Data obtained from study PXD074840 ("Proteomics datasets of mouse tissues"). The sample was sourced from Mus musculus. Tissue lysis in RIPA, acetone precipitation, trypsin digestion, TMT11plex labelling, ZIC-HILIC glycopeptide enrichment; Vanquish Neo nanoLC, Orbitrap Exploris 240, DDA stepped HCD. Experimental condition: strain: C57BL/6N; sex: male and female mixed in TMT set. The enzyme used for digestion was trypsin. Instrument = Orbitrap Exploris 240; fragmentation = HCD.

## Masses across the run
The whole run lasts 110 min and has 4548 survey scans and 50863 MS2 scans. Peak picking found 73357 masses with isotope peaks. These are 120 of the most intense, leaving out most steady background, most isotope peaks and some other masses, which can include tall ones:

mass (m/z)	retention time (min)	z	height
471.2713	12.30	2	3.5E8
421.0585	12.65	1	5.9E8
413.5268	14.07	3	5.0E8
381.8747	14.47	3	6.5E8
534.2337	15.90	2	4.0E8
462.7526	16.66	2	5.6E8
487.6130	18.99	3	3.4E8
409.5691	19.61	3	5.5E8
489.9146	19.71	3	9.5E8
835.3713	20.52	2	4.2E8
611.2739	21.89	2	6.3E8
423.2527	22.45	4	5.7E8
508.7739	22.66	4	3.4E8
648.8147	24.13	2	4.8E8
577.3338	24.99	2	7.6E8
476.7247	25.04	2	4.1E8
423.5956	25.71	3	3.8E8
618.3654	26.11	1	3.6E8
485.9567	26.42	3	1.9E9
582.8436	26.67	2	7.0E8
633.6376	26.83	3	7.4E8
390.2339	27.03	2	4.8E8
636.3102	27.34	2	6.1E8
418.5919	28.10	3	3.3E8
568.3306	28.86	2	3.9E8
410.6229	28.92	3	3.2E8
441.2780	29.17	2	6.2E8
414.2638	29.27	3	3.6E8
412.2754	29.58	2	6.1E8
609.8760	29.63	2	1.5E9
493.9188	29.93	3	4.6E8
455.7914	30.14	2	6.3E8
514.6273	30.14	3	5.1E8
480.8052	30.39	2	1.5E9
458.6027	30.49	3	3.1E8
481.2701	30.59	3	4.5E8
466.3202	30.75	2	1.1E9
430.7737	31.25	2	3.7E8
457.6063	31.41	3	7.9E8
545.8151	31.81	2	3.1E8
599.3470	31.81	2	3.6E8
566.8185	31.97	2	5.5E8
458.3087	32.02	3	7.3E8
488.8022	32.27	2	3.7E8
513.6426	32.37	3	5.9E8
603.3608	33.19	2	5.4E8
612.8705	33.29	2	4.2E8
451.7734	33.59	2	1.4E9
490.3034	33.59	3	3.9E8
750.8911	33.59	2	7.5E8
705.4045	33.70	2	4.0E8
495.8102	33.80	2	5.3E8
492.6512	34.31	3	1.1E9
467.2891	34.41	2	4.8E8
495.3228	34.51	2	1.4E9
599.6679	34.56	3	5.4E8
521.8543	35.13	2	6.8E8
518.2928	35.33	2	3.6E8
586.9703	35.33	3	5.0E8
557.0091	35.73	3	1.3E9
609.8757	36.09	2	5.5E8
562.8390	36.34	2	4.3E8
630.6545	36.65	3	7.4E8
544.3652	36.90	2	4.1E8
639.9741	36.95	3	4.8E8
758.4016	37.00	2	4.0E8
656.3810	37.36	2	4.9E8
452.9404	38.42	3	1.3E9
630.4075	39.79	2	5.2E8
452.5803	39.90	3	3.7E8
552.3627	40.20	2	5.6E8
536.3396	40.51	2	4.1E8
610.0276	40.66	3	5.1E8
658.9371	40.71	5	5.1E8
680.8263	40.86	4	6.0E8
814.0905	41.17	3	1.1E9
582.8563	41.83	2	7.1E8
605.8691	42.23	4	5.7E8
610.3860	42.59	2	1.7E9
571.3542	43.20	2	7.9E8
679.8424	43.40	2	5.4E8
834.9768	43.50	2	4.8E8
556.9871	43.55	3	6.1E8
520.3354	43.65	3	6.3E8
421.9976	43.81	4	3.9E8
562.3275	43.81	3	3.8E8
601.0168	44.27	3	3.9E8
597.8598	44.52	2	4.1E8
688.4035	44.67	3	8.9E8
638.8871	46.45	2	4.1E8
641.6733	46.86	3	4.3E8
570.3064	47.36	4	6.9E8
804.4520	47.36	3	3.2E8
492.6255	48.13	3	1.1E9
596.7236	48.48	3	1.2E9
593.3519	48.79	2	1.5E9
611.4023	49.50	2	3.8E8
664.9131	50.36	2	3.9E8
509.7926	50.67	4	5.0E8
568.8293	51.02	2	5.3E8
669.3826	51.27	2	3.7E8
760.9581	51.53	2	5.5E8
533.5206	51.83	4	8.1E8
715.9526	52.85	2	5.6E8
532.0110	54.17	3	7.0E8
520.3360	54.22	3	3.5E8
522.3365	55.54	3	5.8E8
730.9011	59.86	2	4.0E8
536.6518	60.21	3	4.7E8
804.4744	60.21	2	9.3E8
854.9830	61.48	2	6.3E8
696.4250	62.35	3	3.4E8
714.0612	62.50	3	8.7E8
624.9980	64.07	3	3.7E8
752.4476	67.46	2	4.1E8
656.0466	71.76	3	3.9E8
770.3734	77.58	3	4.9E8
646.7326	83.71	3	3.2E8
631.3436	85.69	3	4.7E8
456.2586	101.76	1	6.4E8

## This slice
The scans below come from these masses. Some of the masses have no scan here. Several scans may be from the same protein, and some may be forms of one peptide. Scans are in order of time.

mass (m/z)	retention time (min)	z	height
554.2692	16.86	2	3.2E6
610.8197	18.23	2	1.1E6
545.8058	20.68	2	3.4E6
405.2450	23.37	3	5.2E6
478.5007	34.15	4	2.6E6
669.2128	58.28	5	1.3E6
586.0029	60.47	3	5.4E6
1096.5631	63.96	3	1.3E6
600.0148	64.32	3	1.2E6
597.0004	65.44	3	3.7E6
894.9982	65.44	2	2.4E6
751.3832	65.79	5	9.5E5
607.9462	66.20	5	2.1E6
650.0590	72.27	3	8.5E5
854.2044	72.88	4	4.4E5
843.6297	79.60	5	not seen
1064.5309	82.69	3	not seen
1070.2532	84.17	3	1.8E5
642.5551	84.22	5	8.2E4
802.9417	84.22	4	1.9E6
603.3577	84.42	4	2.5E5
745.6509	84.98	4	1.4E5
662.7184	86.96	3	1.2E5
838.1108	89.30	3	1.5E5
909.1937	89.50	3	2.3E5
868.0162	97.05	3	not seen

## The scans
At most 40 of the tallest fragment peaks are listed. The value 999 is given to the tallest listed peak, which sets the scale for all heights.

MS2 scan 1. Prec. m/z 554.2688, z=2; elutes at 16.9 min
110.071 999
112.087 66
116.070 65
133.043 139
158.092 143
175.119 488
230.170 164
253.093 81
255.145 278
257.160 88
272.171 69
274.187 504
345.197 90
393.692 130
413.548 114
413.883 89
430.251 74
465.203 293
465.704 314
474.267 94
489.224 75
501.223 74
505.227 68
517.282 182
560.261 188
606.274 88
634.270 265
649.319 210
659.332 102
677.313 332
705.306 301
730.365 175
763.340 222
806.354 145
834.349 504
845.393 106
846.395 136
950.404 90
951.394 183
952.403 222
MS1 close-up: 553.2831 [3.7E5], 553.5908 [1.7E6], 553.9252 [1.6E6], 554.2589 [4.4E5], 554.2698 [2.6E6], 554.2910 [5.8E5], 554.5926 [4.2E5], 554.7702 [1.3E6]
Best candidate: [TMT6plex]-DC[Carbamidomethyl]EAEVR
Confidence in the match: very strong
Source protein: Serine/threonine-protein phosphatase 2A 65 kDa regulatory subunit A alpha isoform (Ppp2r1a, Q76MZ3) (or a close relative)
Assigned peaks: imm R-NH3 112.087, imm C(cam) 133.043, y1-NH3 158.092, y1 175.119, intact tag 230.170, y2-NH3 257.160, y2 274.187, b1 345.197, y4 474.267, b2 505.227, a3 606.274, b3 634.270, b4 705.306, y6 763.340, a5 806.354, b5 834.349
Probably mixed in: [TMT6plex]-EASC[Carbamidomethyl]HDAVAGC[Carbamidomethyl]PR/3 at m/z 553.59, with y2 272.171, b2 430.251, y4 489.224, b3 517.282, y5 560.261, y6 659.332, b4 677.313, y7 730.365, y8 845.393

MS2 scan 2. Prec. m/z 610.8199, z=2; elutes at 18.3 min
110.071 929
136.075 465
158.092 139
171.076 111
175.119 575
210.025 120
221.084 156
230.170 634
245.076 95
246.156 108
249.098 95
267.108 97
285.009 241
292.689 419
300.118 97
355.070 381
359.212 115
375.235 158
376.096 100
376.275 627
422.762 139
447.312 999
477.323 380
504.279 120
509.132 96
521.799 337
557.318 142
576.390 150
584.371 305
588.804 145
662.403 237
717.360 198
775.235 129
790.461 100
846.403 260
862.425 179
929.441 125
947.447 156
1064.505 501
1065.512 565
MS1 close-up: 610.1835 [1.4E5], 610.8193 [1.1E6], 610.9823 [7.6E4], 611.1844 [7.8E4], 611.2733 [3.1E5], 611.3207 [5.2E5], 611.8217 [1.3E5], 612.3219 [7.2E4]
Best candidate: [TMT6plex]-EGATEETVR
Confidence in the match: very strong
Source protein: Methylthioribose-1-phosphate isomerase (Mri1, Q9CQT1)
Assigned peaks: y1-NH3 158.092, y1 175.119, intact tag 230.170, b1 359.212, y3 375.235, y4 504.279, b5 717.360, b6 846.403, y8 862.425, b7-H2O 929.441, b7 947.447

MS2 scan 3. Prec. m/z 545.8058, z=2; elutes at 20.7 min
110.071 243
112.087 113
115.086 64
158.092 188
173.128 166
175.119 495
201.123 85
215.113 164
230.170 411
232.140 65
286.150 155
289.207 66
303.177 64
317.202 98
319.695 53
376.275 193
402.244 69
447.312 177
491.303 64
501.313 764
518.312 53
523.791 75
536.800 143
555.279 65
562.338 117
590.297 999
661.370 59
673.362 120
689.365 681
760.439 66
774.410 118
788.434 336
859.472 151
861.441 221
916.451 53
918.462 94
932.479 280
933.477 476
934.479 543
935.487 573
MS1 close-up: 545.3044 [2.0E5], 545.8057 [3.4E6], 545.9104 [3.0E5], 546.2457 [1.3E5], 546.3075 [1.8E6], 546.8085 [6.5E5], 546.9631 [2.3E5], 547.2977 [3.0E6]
Best candidate: [TMT6plex]-STGDVVAGR
Confidence in the match: very strong
Source protein: Dipeptidyl peptidase 3 (Dpp3, Q99KK7)
Assigned peaks: imm R-NH3 112.087, y1-NH3 158.092, y1 175.119, y2-NH3 215.113, intact tag 230.170, y2 232.140, y3-NH3 286.150, a1 289.207, y3 303.177, b1 317.202, y4 402.244, y5 501.313, parent-H2O++ 536.800, b4 590.297, a5 661.370, y7 673.362, b5 689.365, a6 760.439, y8 774.410, b6 788.434, b7 859.472

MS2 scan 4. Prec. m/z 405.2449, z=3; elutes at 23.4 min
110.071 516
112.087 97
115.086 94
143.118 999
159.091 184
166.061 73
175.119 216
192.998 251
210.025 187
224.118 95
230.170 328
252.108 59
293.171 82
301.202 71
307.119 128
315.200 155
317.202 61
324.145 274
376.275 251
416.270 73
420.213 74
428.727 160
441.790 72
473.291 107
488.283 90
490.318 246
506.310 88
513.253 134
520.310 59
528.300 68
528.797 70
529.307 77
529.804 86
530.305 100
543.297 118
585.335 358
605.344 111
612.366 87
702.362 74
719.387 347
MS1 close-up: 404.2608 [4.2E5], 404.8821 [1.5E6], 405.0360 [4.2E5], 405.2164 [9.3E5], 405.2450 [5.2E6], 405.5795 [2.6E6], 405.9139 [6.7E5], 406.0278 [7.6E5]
Best candidate: [TMT6plex]-SVGRPALER
Confidence in the match: very strong
Source protein: Dipeptidyl peptidase 3 (Dpp3, Q99KK7)
Assigned peaks: imm R-NH3 112.087, y1 175.119, intact tag 230.170, y5++ 293.171, b4++ 315.200, b1 317.202, b2 416.270, b3 473.291, y4 488.283, b8++ 520.310, y5 585.335, b4-NH3 612.366

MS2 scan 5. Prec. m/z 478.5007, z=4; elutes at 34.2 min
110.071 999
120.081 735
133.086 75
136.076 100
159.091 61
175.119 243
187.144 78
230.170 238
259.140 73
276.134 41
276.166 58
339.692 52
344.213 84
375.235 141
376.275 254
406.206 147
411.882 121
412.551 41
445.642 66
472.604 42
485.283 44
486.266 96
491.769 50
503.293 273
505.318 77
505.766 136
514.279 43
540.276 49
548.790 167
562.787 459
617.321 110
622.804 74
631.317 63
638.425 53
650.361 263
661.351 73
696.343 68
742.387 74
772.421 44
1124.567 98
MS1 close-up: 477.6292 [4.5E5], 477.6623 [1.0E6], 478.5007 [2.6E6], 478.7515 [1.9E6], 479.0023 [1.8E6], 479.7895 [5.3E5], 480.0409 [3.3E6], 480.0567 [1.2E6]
Best candidate: [TMT6plex]-RYEFQGNHFQVTR
Confidence in the match: very strong
Source protein: Dipeptidyl peptidase 3 (Dpp3, Q99KK7)
Assigned peaks: imm H 110.071, imm F 120.081, imm Y 136.076, y1 175.119, intact tag 230.170, y2-NH3 259.140, int FQ 276.134, y2 276.166, b3++ 339.692, y3 375.235, y4-H2O 485.283, y4-NH3 486.266, y4 503.293, b6++ 505.766, b7++ 562.787, b8-NH3++ 622.804, b8++ 631.317, y5 650.361, b3-NH3 661.351, b9-NH3++ 696.343, b7 1124.567

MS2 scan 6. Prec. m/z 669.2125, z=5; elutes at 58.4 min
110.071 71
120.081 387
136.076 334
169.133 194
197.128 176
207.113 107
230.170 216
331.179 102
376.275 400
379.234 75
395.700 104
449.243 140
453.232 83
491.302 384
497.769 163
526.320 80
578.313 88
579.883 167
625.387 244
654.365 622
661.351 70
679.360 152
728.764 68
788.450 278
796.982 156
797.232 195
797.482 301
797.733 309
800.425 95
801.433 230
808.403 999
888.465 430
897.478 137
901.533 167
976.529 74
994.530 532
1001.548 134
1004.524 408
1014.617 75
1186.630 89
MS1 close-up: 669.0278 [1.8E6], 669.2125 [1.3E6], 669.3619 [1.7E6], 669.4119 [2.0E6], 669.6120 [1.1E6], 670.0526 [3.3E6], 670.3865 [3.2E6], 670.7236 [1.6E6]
Best candidate: unidentified
A peptide near this m/z would explain some peaks: [TMT6plex]-APQVYILPPPAEQLSR/3 at m/z 670.05, with b3 526.320, b4 625.387, b5 788.450, y7 800.425, y8 897.478, b6 901.533, y9 994.530, b7 1014.617

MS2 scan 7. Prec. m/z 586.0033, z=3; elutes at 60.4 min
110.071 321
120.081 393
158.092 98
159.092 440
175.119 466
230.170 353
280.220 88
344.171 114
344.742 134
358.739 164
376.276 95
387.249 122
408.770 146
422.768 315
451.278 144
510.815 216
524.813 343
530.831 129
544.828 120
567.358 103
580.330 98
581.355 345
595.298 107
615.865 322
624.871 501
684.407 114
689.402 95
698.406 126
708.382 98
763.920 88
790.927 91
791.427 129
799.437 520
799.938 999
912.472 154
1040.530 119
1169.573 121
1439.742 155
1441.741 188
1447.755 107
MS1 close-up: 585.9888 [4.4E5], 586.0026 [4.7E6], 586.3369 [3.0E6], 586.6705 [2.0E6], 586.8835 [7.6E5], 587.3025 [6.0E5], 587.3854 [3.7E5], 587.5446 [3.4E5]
Best candidate: no reliable match

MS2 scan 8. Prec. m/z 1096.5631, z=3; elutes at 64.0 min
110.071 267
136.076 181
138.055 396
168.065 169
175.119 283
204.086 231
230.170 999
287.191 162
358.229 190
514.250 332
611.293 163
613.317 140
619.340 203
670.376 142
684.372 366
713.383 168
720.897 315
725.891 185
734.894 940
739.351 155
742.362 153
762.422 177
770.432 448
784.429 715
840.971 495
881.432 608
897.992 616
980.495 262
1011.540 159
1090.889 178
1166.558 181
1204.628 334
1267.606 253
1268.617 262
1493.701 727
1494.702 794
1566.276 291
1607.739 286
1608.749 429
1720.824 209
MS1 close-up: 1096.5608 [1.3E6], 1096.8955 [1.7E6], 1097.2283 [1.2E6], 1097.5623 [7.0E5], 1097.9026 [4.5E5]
Best candidate: [TMT6plex]-GAFNFDK[TMT6plex]ETVINPETGEQIQSWYR
Confidence in the match: very strong
Source protein: Dipeptidyl peptidase 3 (Dpp3, Q99KK7)
Assigned peaks: imm Y 136.076, y1 175.119, intact tag 230.170, b1 287.191, b2 358.229, y4 611.293, b4 619.340, b8++ 684.372, b9-H2O++ 725.891, b9++ 734.894, y5 739.351, b10++ 784.429, b11++ 840.971, b6 881.432, b12++ 897.992, y7 980.495, parent-NH3+++ 1090.889, y9 1166.558, y10 1267.606, y10 13C 1268.617, y12 1493.701, y12 13C 1494.702, y13 1607.739, y13 13C 1608.749, y14 1720.824

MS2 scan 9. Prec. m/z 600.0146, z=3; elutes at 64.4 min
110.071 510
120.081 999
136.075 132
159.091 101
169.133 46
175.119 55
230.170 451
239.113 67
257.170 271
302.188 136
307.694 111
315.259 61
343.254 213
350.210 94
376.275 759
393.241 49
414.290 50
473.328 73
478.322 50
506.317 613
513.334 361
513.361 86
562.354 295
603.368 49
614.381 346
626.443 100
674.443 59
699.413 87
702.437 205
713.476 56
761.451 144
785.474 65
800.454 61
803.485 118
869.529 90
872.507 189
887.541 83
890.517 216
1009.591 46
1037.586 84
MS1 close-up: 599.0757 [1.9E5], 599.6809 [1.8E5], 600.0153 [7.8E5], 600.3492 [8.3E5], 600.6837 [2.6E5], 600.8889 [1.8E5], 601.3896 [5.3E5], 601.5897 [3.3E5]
Best candidate: [TMT6plex]-LYPVTSFFTHK[TMT6plex]
Confidence in the match: very strong
Source protein: Pyruvate dehydrogenase phosphatase regulatory subunit, mitochondrial (Pdpr, Q7TSQ8)
Assigned peaks: imm H 110.071, imm F 120.081, imm Y 136.075, intact tag 230.170, int TH 239.113, y2++ 257.170, y3++ 307.694, a1 315.259, b1 343.254, y1 376.275, a2 478.322, b2 506.317, y2 513.334, b3 603.368, y3 614.381, a4 674.443, b4 702.437, y4 761.451, b5-H2O 785.474, b5 803.485, b6-H2O 872.507, b6 890.517, a7 1009.591, b7 1037.586

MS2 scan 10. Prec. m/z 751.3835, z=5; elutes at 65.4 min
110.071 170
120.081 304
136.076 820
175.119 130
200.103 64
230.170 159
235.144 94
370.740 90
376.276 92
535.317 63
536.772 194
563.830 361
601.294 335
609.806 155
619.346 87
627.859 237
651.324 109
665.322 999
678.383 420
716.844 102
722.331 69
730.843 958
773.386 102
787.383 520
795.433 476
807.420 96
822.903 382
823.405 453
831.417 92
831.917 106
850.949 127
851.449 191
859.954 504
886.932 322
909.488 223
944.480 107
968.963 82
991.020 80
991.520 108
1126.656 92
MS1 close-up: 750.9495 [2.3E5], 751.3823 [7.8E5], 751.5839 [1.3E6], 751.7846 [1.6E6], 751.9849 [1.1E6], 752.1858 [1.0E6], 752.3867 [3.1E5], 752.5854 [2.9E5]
Best candidate: [TMT6plex]-AYAANSHQEQMLAQYVESFTQGSIEAHK[TMT6plex]R
Confidence in the match: very strong
Source protein: Dipeptidyl peptidase 3 (Dpp3, Q99KK7)
Assigned peaks: imm H 110.071, imm F 120.081, imm Y 136.076, y1 175.119, int AQ 200.103, intact tag 230.170, y4++ 370.740, b8++ 536.772, y8++ 563.830, b9++ 601.294, y9-NH3++ 619.346, y9++ 627.859, b10++ 665.322, y10++ 678.383, b11-NH3++ 722.331, b11++ 730.843, b12++ 787.383, y12++ 795.433, b6 807.420, b13++ 822.903, b13++ 13C 823.405, y13-H2O++ 850.949, y20+++ 851.449, y13++ 859.954, b14++ 886.932, y14++ 909.488, b7 944.480, y15++ 991.020, y15++ 13C 991.520, y8 1126.656

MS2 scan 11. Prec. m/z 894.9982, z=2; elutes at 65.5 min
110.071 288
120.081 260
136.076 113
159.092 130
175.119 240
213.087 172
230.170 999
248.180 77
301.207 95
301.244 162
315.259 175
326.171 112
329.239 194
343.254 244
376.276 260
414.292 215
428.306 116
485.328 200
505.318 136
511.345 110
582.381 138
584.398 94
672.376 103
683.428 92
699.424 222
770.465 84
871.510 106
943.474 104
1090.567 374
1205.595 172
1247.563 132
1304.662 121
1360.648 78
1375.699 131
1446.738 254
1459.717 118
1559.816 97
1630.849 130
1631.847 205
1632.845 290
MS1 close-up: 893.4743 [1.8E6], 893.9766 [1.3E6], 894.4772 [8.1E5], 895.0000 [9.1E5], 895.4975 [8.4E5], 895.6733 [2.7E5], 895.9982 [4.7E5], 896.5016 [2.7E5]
Best candidate: [TMT6plex]-LAAVDATMNQVLASR
Confidence in the match: very strong
Source protein: a variant or close relative of Protein disulfide-isomerase A6 (Pdia6, Q922R8)
Assigned peaks: y1 175.119, intact tag 230.170, a1 315.259, b1 343.254, b2 414.292, b3 485.328, b4 584.398, b5 699.424, b6 770.465, b7 871.510, y10 1090.567, y11 1205.595, y12 1304.662, y13 1375.699, y14 1446.738

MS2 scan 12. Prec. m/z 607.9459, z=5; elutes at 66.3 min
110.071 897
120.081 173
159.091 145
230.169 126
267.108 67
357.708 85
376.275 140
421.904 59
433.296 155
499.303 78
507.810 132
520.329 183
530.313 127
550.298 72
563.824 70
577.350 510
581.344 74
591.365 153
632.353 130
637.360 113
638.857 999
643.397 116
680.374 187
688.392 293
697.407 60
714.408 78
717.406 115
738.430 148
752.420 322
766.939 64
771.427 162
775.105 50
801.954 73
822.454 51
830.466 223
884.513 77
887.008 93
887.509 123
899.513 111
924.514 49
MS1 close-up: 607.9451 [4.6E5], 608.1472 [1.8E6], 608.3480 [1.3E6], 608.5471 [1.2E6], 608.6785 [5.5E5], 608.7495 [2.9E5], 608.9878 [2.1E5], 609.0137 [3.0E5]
Best candidate: [TMT6plex]-WK[TMT6plex]GPSFDVQVGLHELLGHGSGK[TMT6plex]
Confidence in the match: very strong
Source protein: Dipeptidyl peptidase 3 (Dpp3, Q99KK7)
Assigned peaks: imm H 110.071, imm F 120.081, imm W 159.091, intact tag 230.169, int HE 267.108, y5++ 357.708, y1 376.275, y10+++ 421.904, y2 433.296, y8++ 499.303, b5++ 507.810, y3 520.329, y9++ 563.824, y4 577.350, b6++ 581.344, y10++ 632.353, b13+++ 637.360, b7++ 638.857, b14+++ 680.374, b8++ 688.392, y5 714.408, y12++ 717.406, b9++ 752.420, y13++ 766.939, y6 771.427, b10++ 801.954, y14-NH3++ 822.454, b11++ 830.466, y7 884.513, b12++ 887.008, b12++ 13C 887.509

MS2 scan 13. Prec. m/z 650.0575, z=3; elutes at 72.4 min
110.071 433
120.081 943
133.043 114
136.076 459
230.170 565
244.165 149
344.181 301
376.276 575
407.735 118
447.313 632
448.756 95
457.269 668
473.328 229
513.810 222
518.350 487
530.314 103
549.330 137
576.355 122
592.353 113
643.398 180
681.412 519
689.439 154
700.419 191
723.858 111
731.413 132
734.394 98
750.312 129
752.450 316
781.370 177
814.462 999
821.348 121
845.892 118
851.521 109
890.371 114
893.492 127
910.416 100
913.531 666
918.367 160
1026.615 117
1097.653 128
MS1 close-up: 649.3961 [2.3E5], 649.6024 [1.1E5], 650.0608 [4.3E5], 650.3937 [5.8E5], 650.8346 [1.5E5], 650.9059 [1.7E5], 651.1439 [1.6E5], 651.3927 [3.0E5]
Best candidate: [TMT6plex]-NVSLGNVLAVAYAAK[TMT6plex]
Confidence in the match: very strong
Source protein: Dipeptidyl peptidase 3 (Dpp3, Q99KK7)
Assigned peaks: imm Y 136.076, intact tag 230.170, y1 376.276, y2 447.313, y3 518.350, b3 530.314, b4 643.398, y4 681.412, b5 700.419, y5 752.450, b6 814.462, y6 851.521, b7 913.531, b8 1026.615, b9 1097.653

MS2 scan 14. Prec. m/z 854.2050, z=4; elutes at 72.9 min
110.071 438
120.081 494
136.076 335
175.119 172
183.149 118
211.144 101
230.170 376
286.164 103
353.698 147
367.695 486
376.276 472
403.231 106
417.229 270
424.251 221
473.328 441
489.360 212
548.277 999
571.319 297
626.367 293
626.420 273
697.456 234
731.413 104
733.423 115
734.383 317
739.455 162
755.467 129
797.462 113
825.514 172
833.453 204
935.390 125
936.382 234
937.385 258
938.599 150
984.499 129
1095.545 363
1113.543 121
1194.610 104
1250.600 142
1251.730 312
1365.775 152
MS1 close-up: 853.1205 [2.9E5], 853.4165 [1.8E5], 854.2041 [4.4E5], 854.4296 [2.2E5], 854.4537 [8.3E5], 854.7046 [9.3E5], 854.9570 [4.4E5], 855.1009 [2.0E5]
Best candidate: [TMT6plex]-GHFYVFDVLDQDGNIVNPSEIQAHLK[TMT6plex]
Confidence in the match: very strong
Source protein: Carnitine O-palmitoyltransferase 2, mitochondrial (Cpt2, P52825)
Assigned peaks: imm H 110.071, imm F 120.081, imm Y 136.076, intact tag 230.170, b3++ 286.164, b4++ 367.695, y1 376.276, b5++ 417.229, b2 424.251, y2 489.360, b7++ 548.277, b3 571.319, y9++ 626.367, y3 626.420, y4 697.456, b4 734.383, y5 825.514, b5 833.453, y6 938.599, b7 1095.545, b8 1194.610, y9 1251.730, y10 1365.775

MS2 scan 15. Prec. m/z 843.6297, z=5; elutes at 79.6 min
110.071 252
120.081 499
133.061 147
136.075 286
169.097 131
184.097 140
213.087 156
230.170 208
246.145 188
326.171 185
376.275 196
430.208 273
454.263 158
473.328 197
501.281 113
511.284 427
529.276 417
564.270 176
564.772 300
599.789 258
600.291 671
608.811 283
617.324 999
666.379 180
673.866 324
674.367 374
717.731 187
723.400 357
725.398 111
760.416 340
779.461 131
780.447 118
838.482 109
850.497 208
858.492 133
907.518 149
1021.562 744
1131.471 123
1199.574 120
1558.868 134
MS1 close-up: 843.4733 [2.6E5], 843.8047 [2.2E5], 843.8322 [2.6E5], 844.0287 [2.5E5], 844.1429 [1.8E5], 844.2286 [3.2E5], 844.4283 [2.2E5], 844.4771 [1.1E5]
Best candidate: [TMT6plex]-VVFEK[TMT6plex]PFGHDHLSAQQLASELGSFFQEEEMYR
Confidence in the match: weak
Source protein: GDH/6PGL endoplasmic bifunctional protein (H6pd, Q8CFX1), if the peptide is right
Assigned peaks: imm H 110.071, imm F 120.081, imm Y 136.075, intact tag 230.170, b15+++ 717.731, b16+++ 760.416, y8 1131.471

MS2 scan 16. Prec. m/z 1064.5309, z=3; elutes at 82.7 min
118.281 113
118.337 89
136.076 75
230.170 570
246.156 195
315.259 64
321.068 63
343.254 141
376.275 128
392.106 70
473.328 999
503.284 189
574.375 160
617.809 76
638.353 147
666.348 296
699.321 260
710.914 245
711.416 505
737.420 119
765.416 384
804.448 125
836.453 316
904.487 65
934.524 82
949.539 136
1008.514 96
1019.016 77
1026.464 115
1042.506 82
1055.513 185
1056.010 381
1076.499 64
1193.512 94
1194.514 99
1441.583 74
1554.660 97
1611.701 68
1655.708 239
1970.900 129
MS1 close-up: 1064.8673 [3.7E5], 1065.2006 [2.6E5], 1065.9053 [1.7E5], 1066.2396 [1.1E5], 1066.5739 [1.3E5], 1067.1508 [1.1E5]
Best candidate: [TMT6plex]-SFC[Carbamidomethyl]ERFPEDGPELEEVLIQLAAADAR
Confidence in the match: weak
Source protein: Dipeptidyl peptidase 3 (Dpp3, Q99KK7), if the peptide is right
Assigned peaks: intact tag 230.170, y2 246.156, b9++ 699.321, b15++ 1026.464

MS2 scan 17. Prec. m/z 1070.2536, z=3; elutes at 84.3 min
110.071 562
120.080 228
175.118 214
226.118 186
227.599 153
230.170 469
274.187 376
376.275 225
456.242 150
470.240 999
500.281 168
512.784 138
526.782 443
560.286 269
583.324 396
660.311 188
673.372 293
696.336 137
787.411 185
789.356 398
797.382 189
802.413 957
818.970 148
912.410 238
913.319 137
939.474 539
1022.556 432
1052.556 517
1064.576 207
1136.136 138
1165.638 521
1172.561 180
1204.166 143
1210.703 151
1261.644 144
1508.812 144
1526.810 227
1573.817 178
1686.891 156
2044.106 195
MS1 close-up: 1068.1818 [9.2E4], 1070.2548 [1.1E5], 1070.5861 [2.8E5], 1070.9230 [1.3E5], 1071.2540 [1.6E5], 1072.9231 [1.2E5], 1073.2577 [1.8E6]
Best candidate: [TMT6plex]-DNTIEHLLPLFLAQLK[TMT6plex]DEC[Carbamidomethyl]PEVR
Confidence in the match: very strong
Source protein: Serine/threonine-protein phosphatase 2A 65 kDa regulatory subunit A alpha isoform (Ppp2r1a, Q76MZ3)
Assigned peaks: imm H 110.071, imm F 120.080, y1 175.118, intact tag 230.170, y2 274.187, b6++ 470.240, y4 500.281, b7++ 526.782, b3 560.286, b8++ 583.324, y5 660.311, b4 673.372, y11++ 787.411, y6 789.356, b5 802.413, b6 939.474, y15++ 1022.556, b7 1052.556, parent-NH3+++ 1064.576, b8 1165.638, y18++ 1204.166, b17++ 1210.703, y8 1261.644, b22-H2O++ 1508.812, y11 1573.817, y12 1686.891, y15 2044.106

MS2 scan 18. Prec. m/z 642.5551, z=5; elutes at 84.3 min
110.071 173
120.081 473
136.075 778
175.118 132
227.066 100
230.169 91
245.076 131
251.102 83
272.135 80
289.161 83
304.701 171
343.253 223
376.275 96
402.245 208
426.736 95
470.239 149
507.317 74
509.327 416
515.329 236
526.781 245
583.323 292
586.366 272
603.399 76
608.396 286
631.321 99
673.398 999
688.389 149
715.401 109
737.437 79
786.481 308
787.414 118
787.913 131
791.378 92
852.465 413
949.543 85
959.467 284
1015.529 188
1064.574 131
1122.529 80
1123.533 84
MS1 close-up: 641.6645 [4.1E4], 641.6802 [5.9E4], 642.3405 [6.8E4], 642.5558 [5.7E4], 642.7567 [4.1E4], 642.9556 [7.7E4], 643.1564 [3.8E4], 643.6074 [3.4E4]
Same neutral mass as scan 17, at another charge and at about the same time. Recurring here: that scan's b6++, b7++, b8++, y1 and y11++.
Best candidate: [TMT6plex]-DNTIEHLLPLFLAQLK[TMT6plex]DEC[Carbamidomethyl]PEVR
Confidence in the match: strong
Source protein: Serine/threonine-protein phosphatase 2A 65 kDa regulatory subunit A alpha isoform (Ppp2r1a, Q76MZ3)
Assigned peaks: imm H 110.071, imm F 120.081, y1 175.118, intact tag 230.169, b6++ 470.239, b7++ 526.781, b8++ 583.323, y8++ 631.321, b10++ 688.389, y11++ 787.414, y11++ 13C 787.913

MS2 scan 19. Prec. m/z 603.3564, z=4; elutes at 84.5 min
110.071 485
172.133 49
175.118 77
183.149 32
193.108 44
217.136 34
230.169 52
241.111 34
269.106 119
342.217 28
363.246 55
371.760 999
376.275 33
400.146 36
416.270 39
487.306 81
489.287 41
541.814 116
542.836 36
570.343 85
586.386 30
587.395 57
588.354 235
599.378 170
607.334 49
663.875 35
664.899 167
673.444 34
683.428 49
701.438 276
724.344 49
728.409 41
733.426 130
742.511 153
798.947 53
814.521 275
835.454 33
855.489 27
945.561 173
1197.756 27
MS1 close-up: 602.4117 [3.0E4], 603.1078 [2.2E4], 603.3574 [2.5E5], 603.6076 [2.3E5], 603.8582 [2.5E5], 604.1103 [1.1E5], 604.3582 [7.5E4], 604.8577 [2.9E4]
Best candidate: [TMT6plex]-SVATLLMHMLQVDPLK[TMT6plex]R
Confidence in the match: very strong
Source protein: 5'-AMP-activated protein kinase catalytic subunit alpha-2 (Prkaa2, Q8BRK8)
Assigned peaks: imm H 110.071, y1 175.118, intact tag 230.169, int MH-CO 241.111, int MH 269.106, y4-NH3++ 363.246, y4++ 371.760, int MHM 400.146, b2 416.270, b3 487.306, y10+++ 489.287, b8++ 541.814, y7++ 542.836, b4-H2O 570.343, b4 588.354, y8++ 599.378, b9++ 607.334, b10++ 663.875, y9++ 664.899, a5 673.444, b5-H2O 683.428, b5 701.438, y10++ 733.426, y4 742.511, y11++ 798.947, b6 814.521, y12++ 855.489, b7 945.561, y8 1197.756

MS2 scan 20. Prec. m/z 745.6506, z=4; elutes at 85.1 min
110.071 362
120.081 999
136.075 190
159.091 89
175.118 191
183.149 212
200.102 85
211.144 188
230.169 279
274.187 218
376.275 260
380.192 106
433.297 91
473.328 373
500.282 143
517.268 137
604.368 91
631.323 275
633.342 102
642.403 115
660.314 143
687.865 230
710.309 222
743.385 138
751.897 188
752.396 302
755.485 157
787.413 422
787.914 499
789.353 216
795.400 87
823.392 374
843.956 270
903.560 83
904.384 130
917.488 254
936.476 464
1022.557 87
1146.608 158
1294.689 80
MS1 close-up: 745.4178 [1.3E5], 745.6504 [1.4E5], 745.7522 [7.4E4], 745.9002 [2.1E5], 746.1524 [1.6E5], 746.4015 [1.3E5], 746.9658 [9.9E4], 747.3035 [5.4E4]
Compared with scan 17, this peptide measures about 229.17 Da lighter. The peaks in common include that scan's y1, y2, y4, y5, y6, y11++ and y15++. Moved by the same mass: that scan's b6 to 710.309, b7 to 823.392, b8 to 936.476.
Best candidate: DNTIEHLLPLFLAQLK[TMT6plex]DEC[Carbamidomethyl]PEVR
Confidence in the match: very strong
Source protein: Serine/threonine-protein phosphatase 2A 65 kDa regulatory subunit A alpha isoform (Ppp2r1a, Q76MZ3)
Assigned peaks: imm H 110.071, imm F 120.081, y1 175.118, int LP-CO 183.149, int AQ 200.102, int LP 211.144, intact tag 230.169, y2 274.187, int IEH 380.192, y4 500.282, b9++ 517.268, y8++ 631.323, y5 660.314, y9++ 687.865, b6 710.309, y10-NH3++ 743.385, y10++ 751.897, y10++ 13C 752.396, y11++ 787.413, y11++ 13C 787.914, y6 789.353, a7 795.400, b7 823.392, y12++ 843.956, y7 904.384, y13++ 917.488, b8 936.476, y15++ 1022.557, b10 1146.608

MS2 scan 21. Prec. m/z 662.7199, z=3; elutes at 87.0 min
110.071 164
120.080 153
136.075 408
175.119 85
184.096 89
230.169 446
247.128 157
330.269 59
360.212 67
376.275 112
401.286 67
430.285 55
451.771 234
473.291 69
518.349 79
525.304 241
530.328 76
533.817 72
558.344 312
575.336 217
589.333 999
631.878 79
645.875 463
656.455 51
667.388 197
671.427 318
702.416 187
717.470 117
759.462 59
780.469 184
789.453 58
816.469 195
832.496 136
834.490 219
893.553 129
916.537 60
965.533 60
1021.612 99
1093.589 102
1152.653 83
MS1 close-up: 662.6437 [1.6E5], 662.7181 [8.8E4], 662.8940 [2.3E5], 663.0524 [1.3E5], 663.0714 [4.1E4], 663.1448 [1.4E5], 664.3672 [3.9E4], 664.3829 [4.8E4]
Best candidate: [TMT6plex]-VTQLYMQLLHEIIR
Confidence in the match: very strong
Source protein: Angiopoietin-related protein 1 (Angptl1, Q640P2) (or a close relative)
Assigned peaks: imm H 110.071, imm Y 136.075, y1 175.119, intact tag 230.169, y3 401.286, b2 430.285, y4 530.328, b3 558.344, y5 667.388, b4 671.427, y6 780.469, b5 834.490, y7 893.553, b6 965.533, y8 1021.612, b7 1093.589, y9 1152.653

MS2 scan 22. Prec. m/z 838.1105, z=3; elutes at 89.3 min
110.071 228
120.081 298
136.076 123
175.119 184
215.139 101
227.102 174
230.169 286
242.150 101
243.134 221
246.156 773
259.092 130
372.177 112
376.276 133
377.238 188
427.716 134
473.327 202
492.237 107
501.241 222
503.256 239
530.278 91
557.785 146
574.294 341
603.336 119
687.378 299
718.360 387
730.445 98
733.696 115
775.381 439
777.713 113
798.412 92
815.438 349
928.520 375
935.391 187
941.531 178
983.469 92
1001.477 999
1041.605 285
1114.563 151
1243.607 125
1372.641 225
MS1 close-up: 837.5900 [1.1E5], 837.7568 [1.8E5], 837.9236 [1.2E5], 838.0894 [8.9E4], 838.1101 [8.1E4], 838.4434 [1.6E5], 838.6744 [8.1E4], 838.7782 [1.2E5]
Best candidate: [TMT6plex]-FPEDGPELEEVLIQLAAADAR
Confidence in the match: very strong
Source protein: Dipeptidyl peptidase 3 (Dpp3, Q99KK7)
Assigned peaks: imm F 120.081, y1 175.119, int EL-CO 215.139, int PE 227.102, intact tag 230.169, int IQ 242.150, int EL 243.134, y2 246.156, int EE 259.092, int ELE 372.177, b1 377.238, y5 503.256, y6 574.294, b3 603.336, y7 687.378, b4 718.360, b5 775.381, y8-NH3 798.412, y8 815.438, y9 928.520, b7-H2O 983.469, b7 1001.477, y10 1041.605, b8 1114.563, b9 1243.607, b10 1372.641

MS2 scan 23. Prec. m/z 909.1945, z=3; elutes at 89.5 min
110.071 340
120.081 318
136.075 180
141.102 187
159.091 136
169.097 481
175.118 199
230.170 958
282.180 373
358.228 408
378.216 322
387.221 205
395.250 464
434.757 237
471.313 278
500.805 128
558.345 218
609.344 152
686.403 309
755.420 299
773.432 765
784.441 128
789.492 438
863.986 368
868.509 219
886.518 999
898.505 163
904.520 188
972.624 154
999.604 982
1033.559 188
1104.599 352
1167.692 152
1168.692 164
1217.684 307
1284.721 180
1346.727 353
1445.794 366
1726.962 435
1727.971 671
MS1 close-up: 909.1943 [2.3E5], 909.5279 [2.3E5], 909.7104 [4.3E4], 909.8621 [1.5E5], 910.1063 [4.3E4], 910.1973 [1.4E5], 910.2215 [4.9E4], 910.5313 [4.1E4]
Best candidate: [TMT6plex]-QLSQSLLPAIVELAEDAK[TMT6plex]WR
Confidence in the match: very strong
Source protein: Serine/threonine-protein phosphatase 2A 65 kDa regulatory subunit A alpha isoform (Ppp2r1a, Q76MZ3) (or a close relative)
Assigned peaks: int PA-CO 141.102, imm W 159.091, int PA 169.097, y1 175.118, intact tag 230.170, int LPA 282.180, b1 358.228, y4++ 395.250, b2 471.313, b3 558.345, y8++ 609.344, b4 686.403, b5-H2O 755.420, b5 773.432, y4 789.492, y13++ 863.986, b6-H2O 868.509, b6 886.518, y5 904.520, b7 999.604, y6 1033.559, y7 1104.599, b9 1167.692, b9 13C 1168.692, y8 1217.684, y9 1346.727, y10 1445.794, y13 1726.962, y13 13C 1727.971

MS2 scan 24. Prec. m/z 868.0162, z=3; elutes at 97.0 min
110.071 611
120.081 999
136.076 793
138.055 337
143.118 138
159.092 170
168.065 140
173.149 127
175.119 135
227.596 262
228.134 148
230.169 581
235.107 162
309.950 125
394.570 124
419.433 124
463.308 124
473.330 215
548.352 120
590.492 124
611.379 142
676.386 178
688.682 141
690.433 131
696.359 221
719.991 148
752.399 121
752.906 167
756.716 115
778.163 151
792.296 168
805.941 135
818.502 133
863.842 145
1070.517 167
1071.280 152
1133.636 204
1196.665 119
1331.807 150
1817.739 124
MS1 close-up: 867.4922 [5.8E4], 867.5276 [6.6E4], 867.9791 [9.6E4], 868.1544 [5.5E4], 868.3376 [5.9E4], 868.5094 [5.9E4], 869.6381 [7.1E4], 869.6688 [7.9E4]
Best candidate: not identified

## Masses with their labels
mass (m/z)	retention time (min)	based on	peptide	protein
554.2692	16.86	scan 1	[TMT6plex]-DC[Carbamidomethyl]EAEVR	Ppp2r1a (or a close relative)
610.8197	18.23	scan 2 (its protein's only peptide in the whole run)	[TMT6plex]-EGATEETVR	Mri1 (rests on one peptide)
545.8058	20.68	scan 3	[TMT6plex]-STGDVVAGR	Dpp3
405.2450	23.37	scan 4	[TMT6plex]-SVGRPALER	Dpp3
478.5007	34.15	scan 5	[TMT6plex]-RYEFQGNHFQVTR	Dpp3
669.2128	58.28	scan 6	not assigned	-
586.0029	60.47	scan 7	not assigned	-
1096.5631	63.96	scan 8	[TMT6plex]-GAFNFDK[TMT6plex]ETVINPETGEQIQSWYR	Dpp3
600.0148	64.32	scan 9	[TMT6plex]-LYPVTSFFTHK[TMT6plex]	Pdpr
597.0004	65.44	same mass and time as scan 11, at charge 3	[TMT6plex]-LAAVDATMNQVLASR	a variant or close relative of Pdia6
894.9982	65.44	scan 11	[TMT6plex]-LAAVDATMNQVLASR	a variant or close relative of Pdia6
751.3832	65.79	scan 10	[TMT6plex]-AYAANSHQEQMLAQYVESFTQGSIEAHK[TMT6plex]R	Dpp3
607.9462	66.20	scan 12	[TMT6plex]-WK[TMT6plex]GPSFDVQVGLHELLGHGSGK[TMT6plex]	Dpp3
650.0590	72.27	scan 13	[TMT6plex]-NVSLGNVLAVAYAAK[TMT6plex]	Dpp3
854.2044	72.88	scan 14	[TMT6plex]-GHFYVFDVLDQDGNIVNPSEIQAHLK[TMT6plex]	Cpt2
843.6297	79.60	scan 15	[TMT6plex]-VVFEK[TMT6plex]PFGHDHLSAQQLASELGSFFQEEEMYR (uncertain)	H6pd, if the peptide is right
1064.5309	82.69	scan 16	[TMT6plex]-SFC[Carbamidomethyl]ERFPEDGPELEEVLIQLAAADAR (uncertain)	Dpp3, if the peptide is right
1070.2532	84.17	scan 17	[TMT6plex]-DNTIEHLLPLFLAQLK[TMT6plex]DEC[Carbamidomethyl]PEVR	Ppp2r1a
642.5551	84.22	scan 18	[TMT6plex]-DNTIEHLLPLFLAQLK[TMT6plex]DEC[Carbamidomethyl]PEVR	Ppp2r1a
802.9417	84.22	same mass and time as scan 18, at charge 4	[TMT6plex]-DNTIEHLLPLFLAQLK[TMT6plex]DEC[Carbamidomethyl]PEVR	Ppp2r1a
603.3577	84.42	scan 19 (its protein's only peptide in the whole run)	[TMT6plex]-SVATLLMHMLQVDPLK[TMT6plex]R	Prkaa2 (rests on one peptide)
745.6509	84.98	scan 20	DNTIEHLLPLFLAQLK[TMT6plex]DEC[Carbamidomethyl]PEVR	Ppp2r1a
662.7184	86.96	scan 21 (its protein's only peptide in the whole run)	[TMT6plex]-VTQLYMQLLHEIIR	Angptl1 (or a close relative) (rests on one peptide)
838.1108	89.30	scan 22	[TMT6plex]-FPEDGPELEEVLIQLAAADAR	Dpp3
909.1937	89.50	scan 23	[TMT6plex]-QLSQSLLPAIVELAEDAK[TMT6plex]WR	Ppp2r1a (or a close relative)
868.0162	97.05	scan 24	not assigned	-

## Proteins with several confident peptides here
- Scans 1, 17, 18, 20 and 23: 3 peptides of Serine/threonine-protein phosphatase 2A 65 kDa regulatory subunit A alpha isoform (Ppp2r1a, Q76MZ3). These scans cover residues 293-299, 359-381 and 399-418 of its 589 residues. 2 of the peptides could also come from a close relative.
- Scans 3, 4, 5, 8, 10, 12, 13 and 22: 8 peptides of Dipeptidyl peptidase 3 (Dpp3, Q99KK7). These scans cover residues 236-248, 267-295, 406-420, 438-459, 467-490, 612-620, 630-638 and 704-724 of its 738 residues. Scan 16 may belong here too.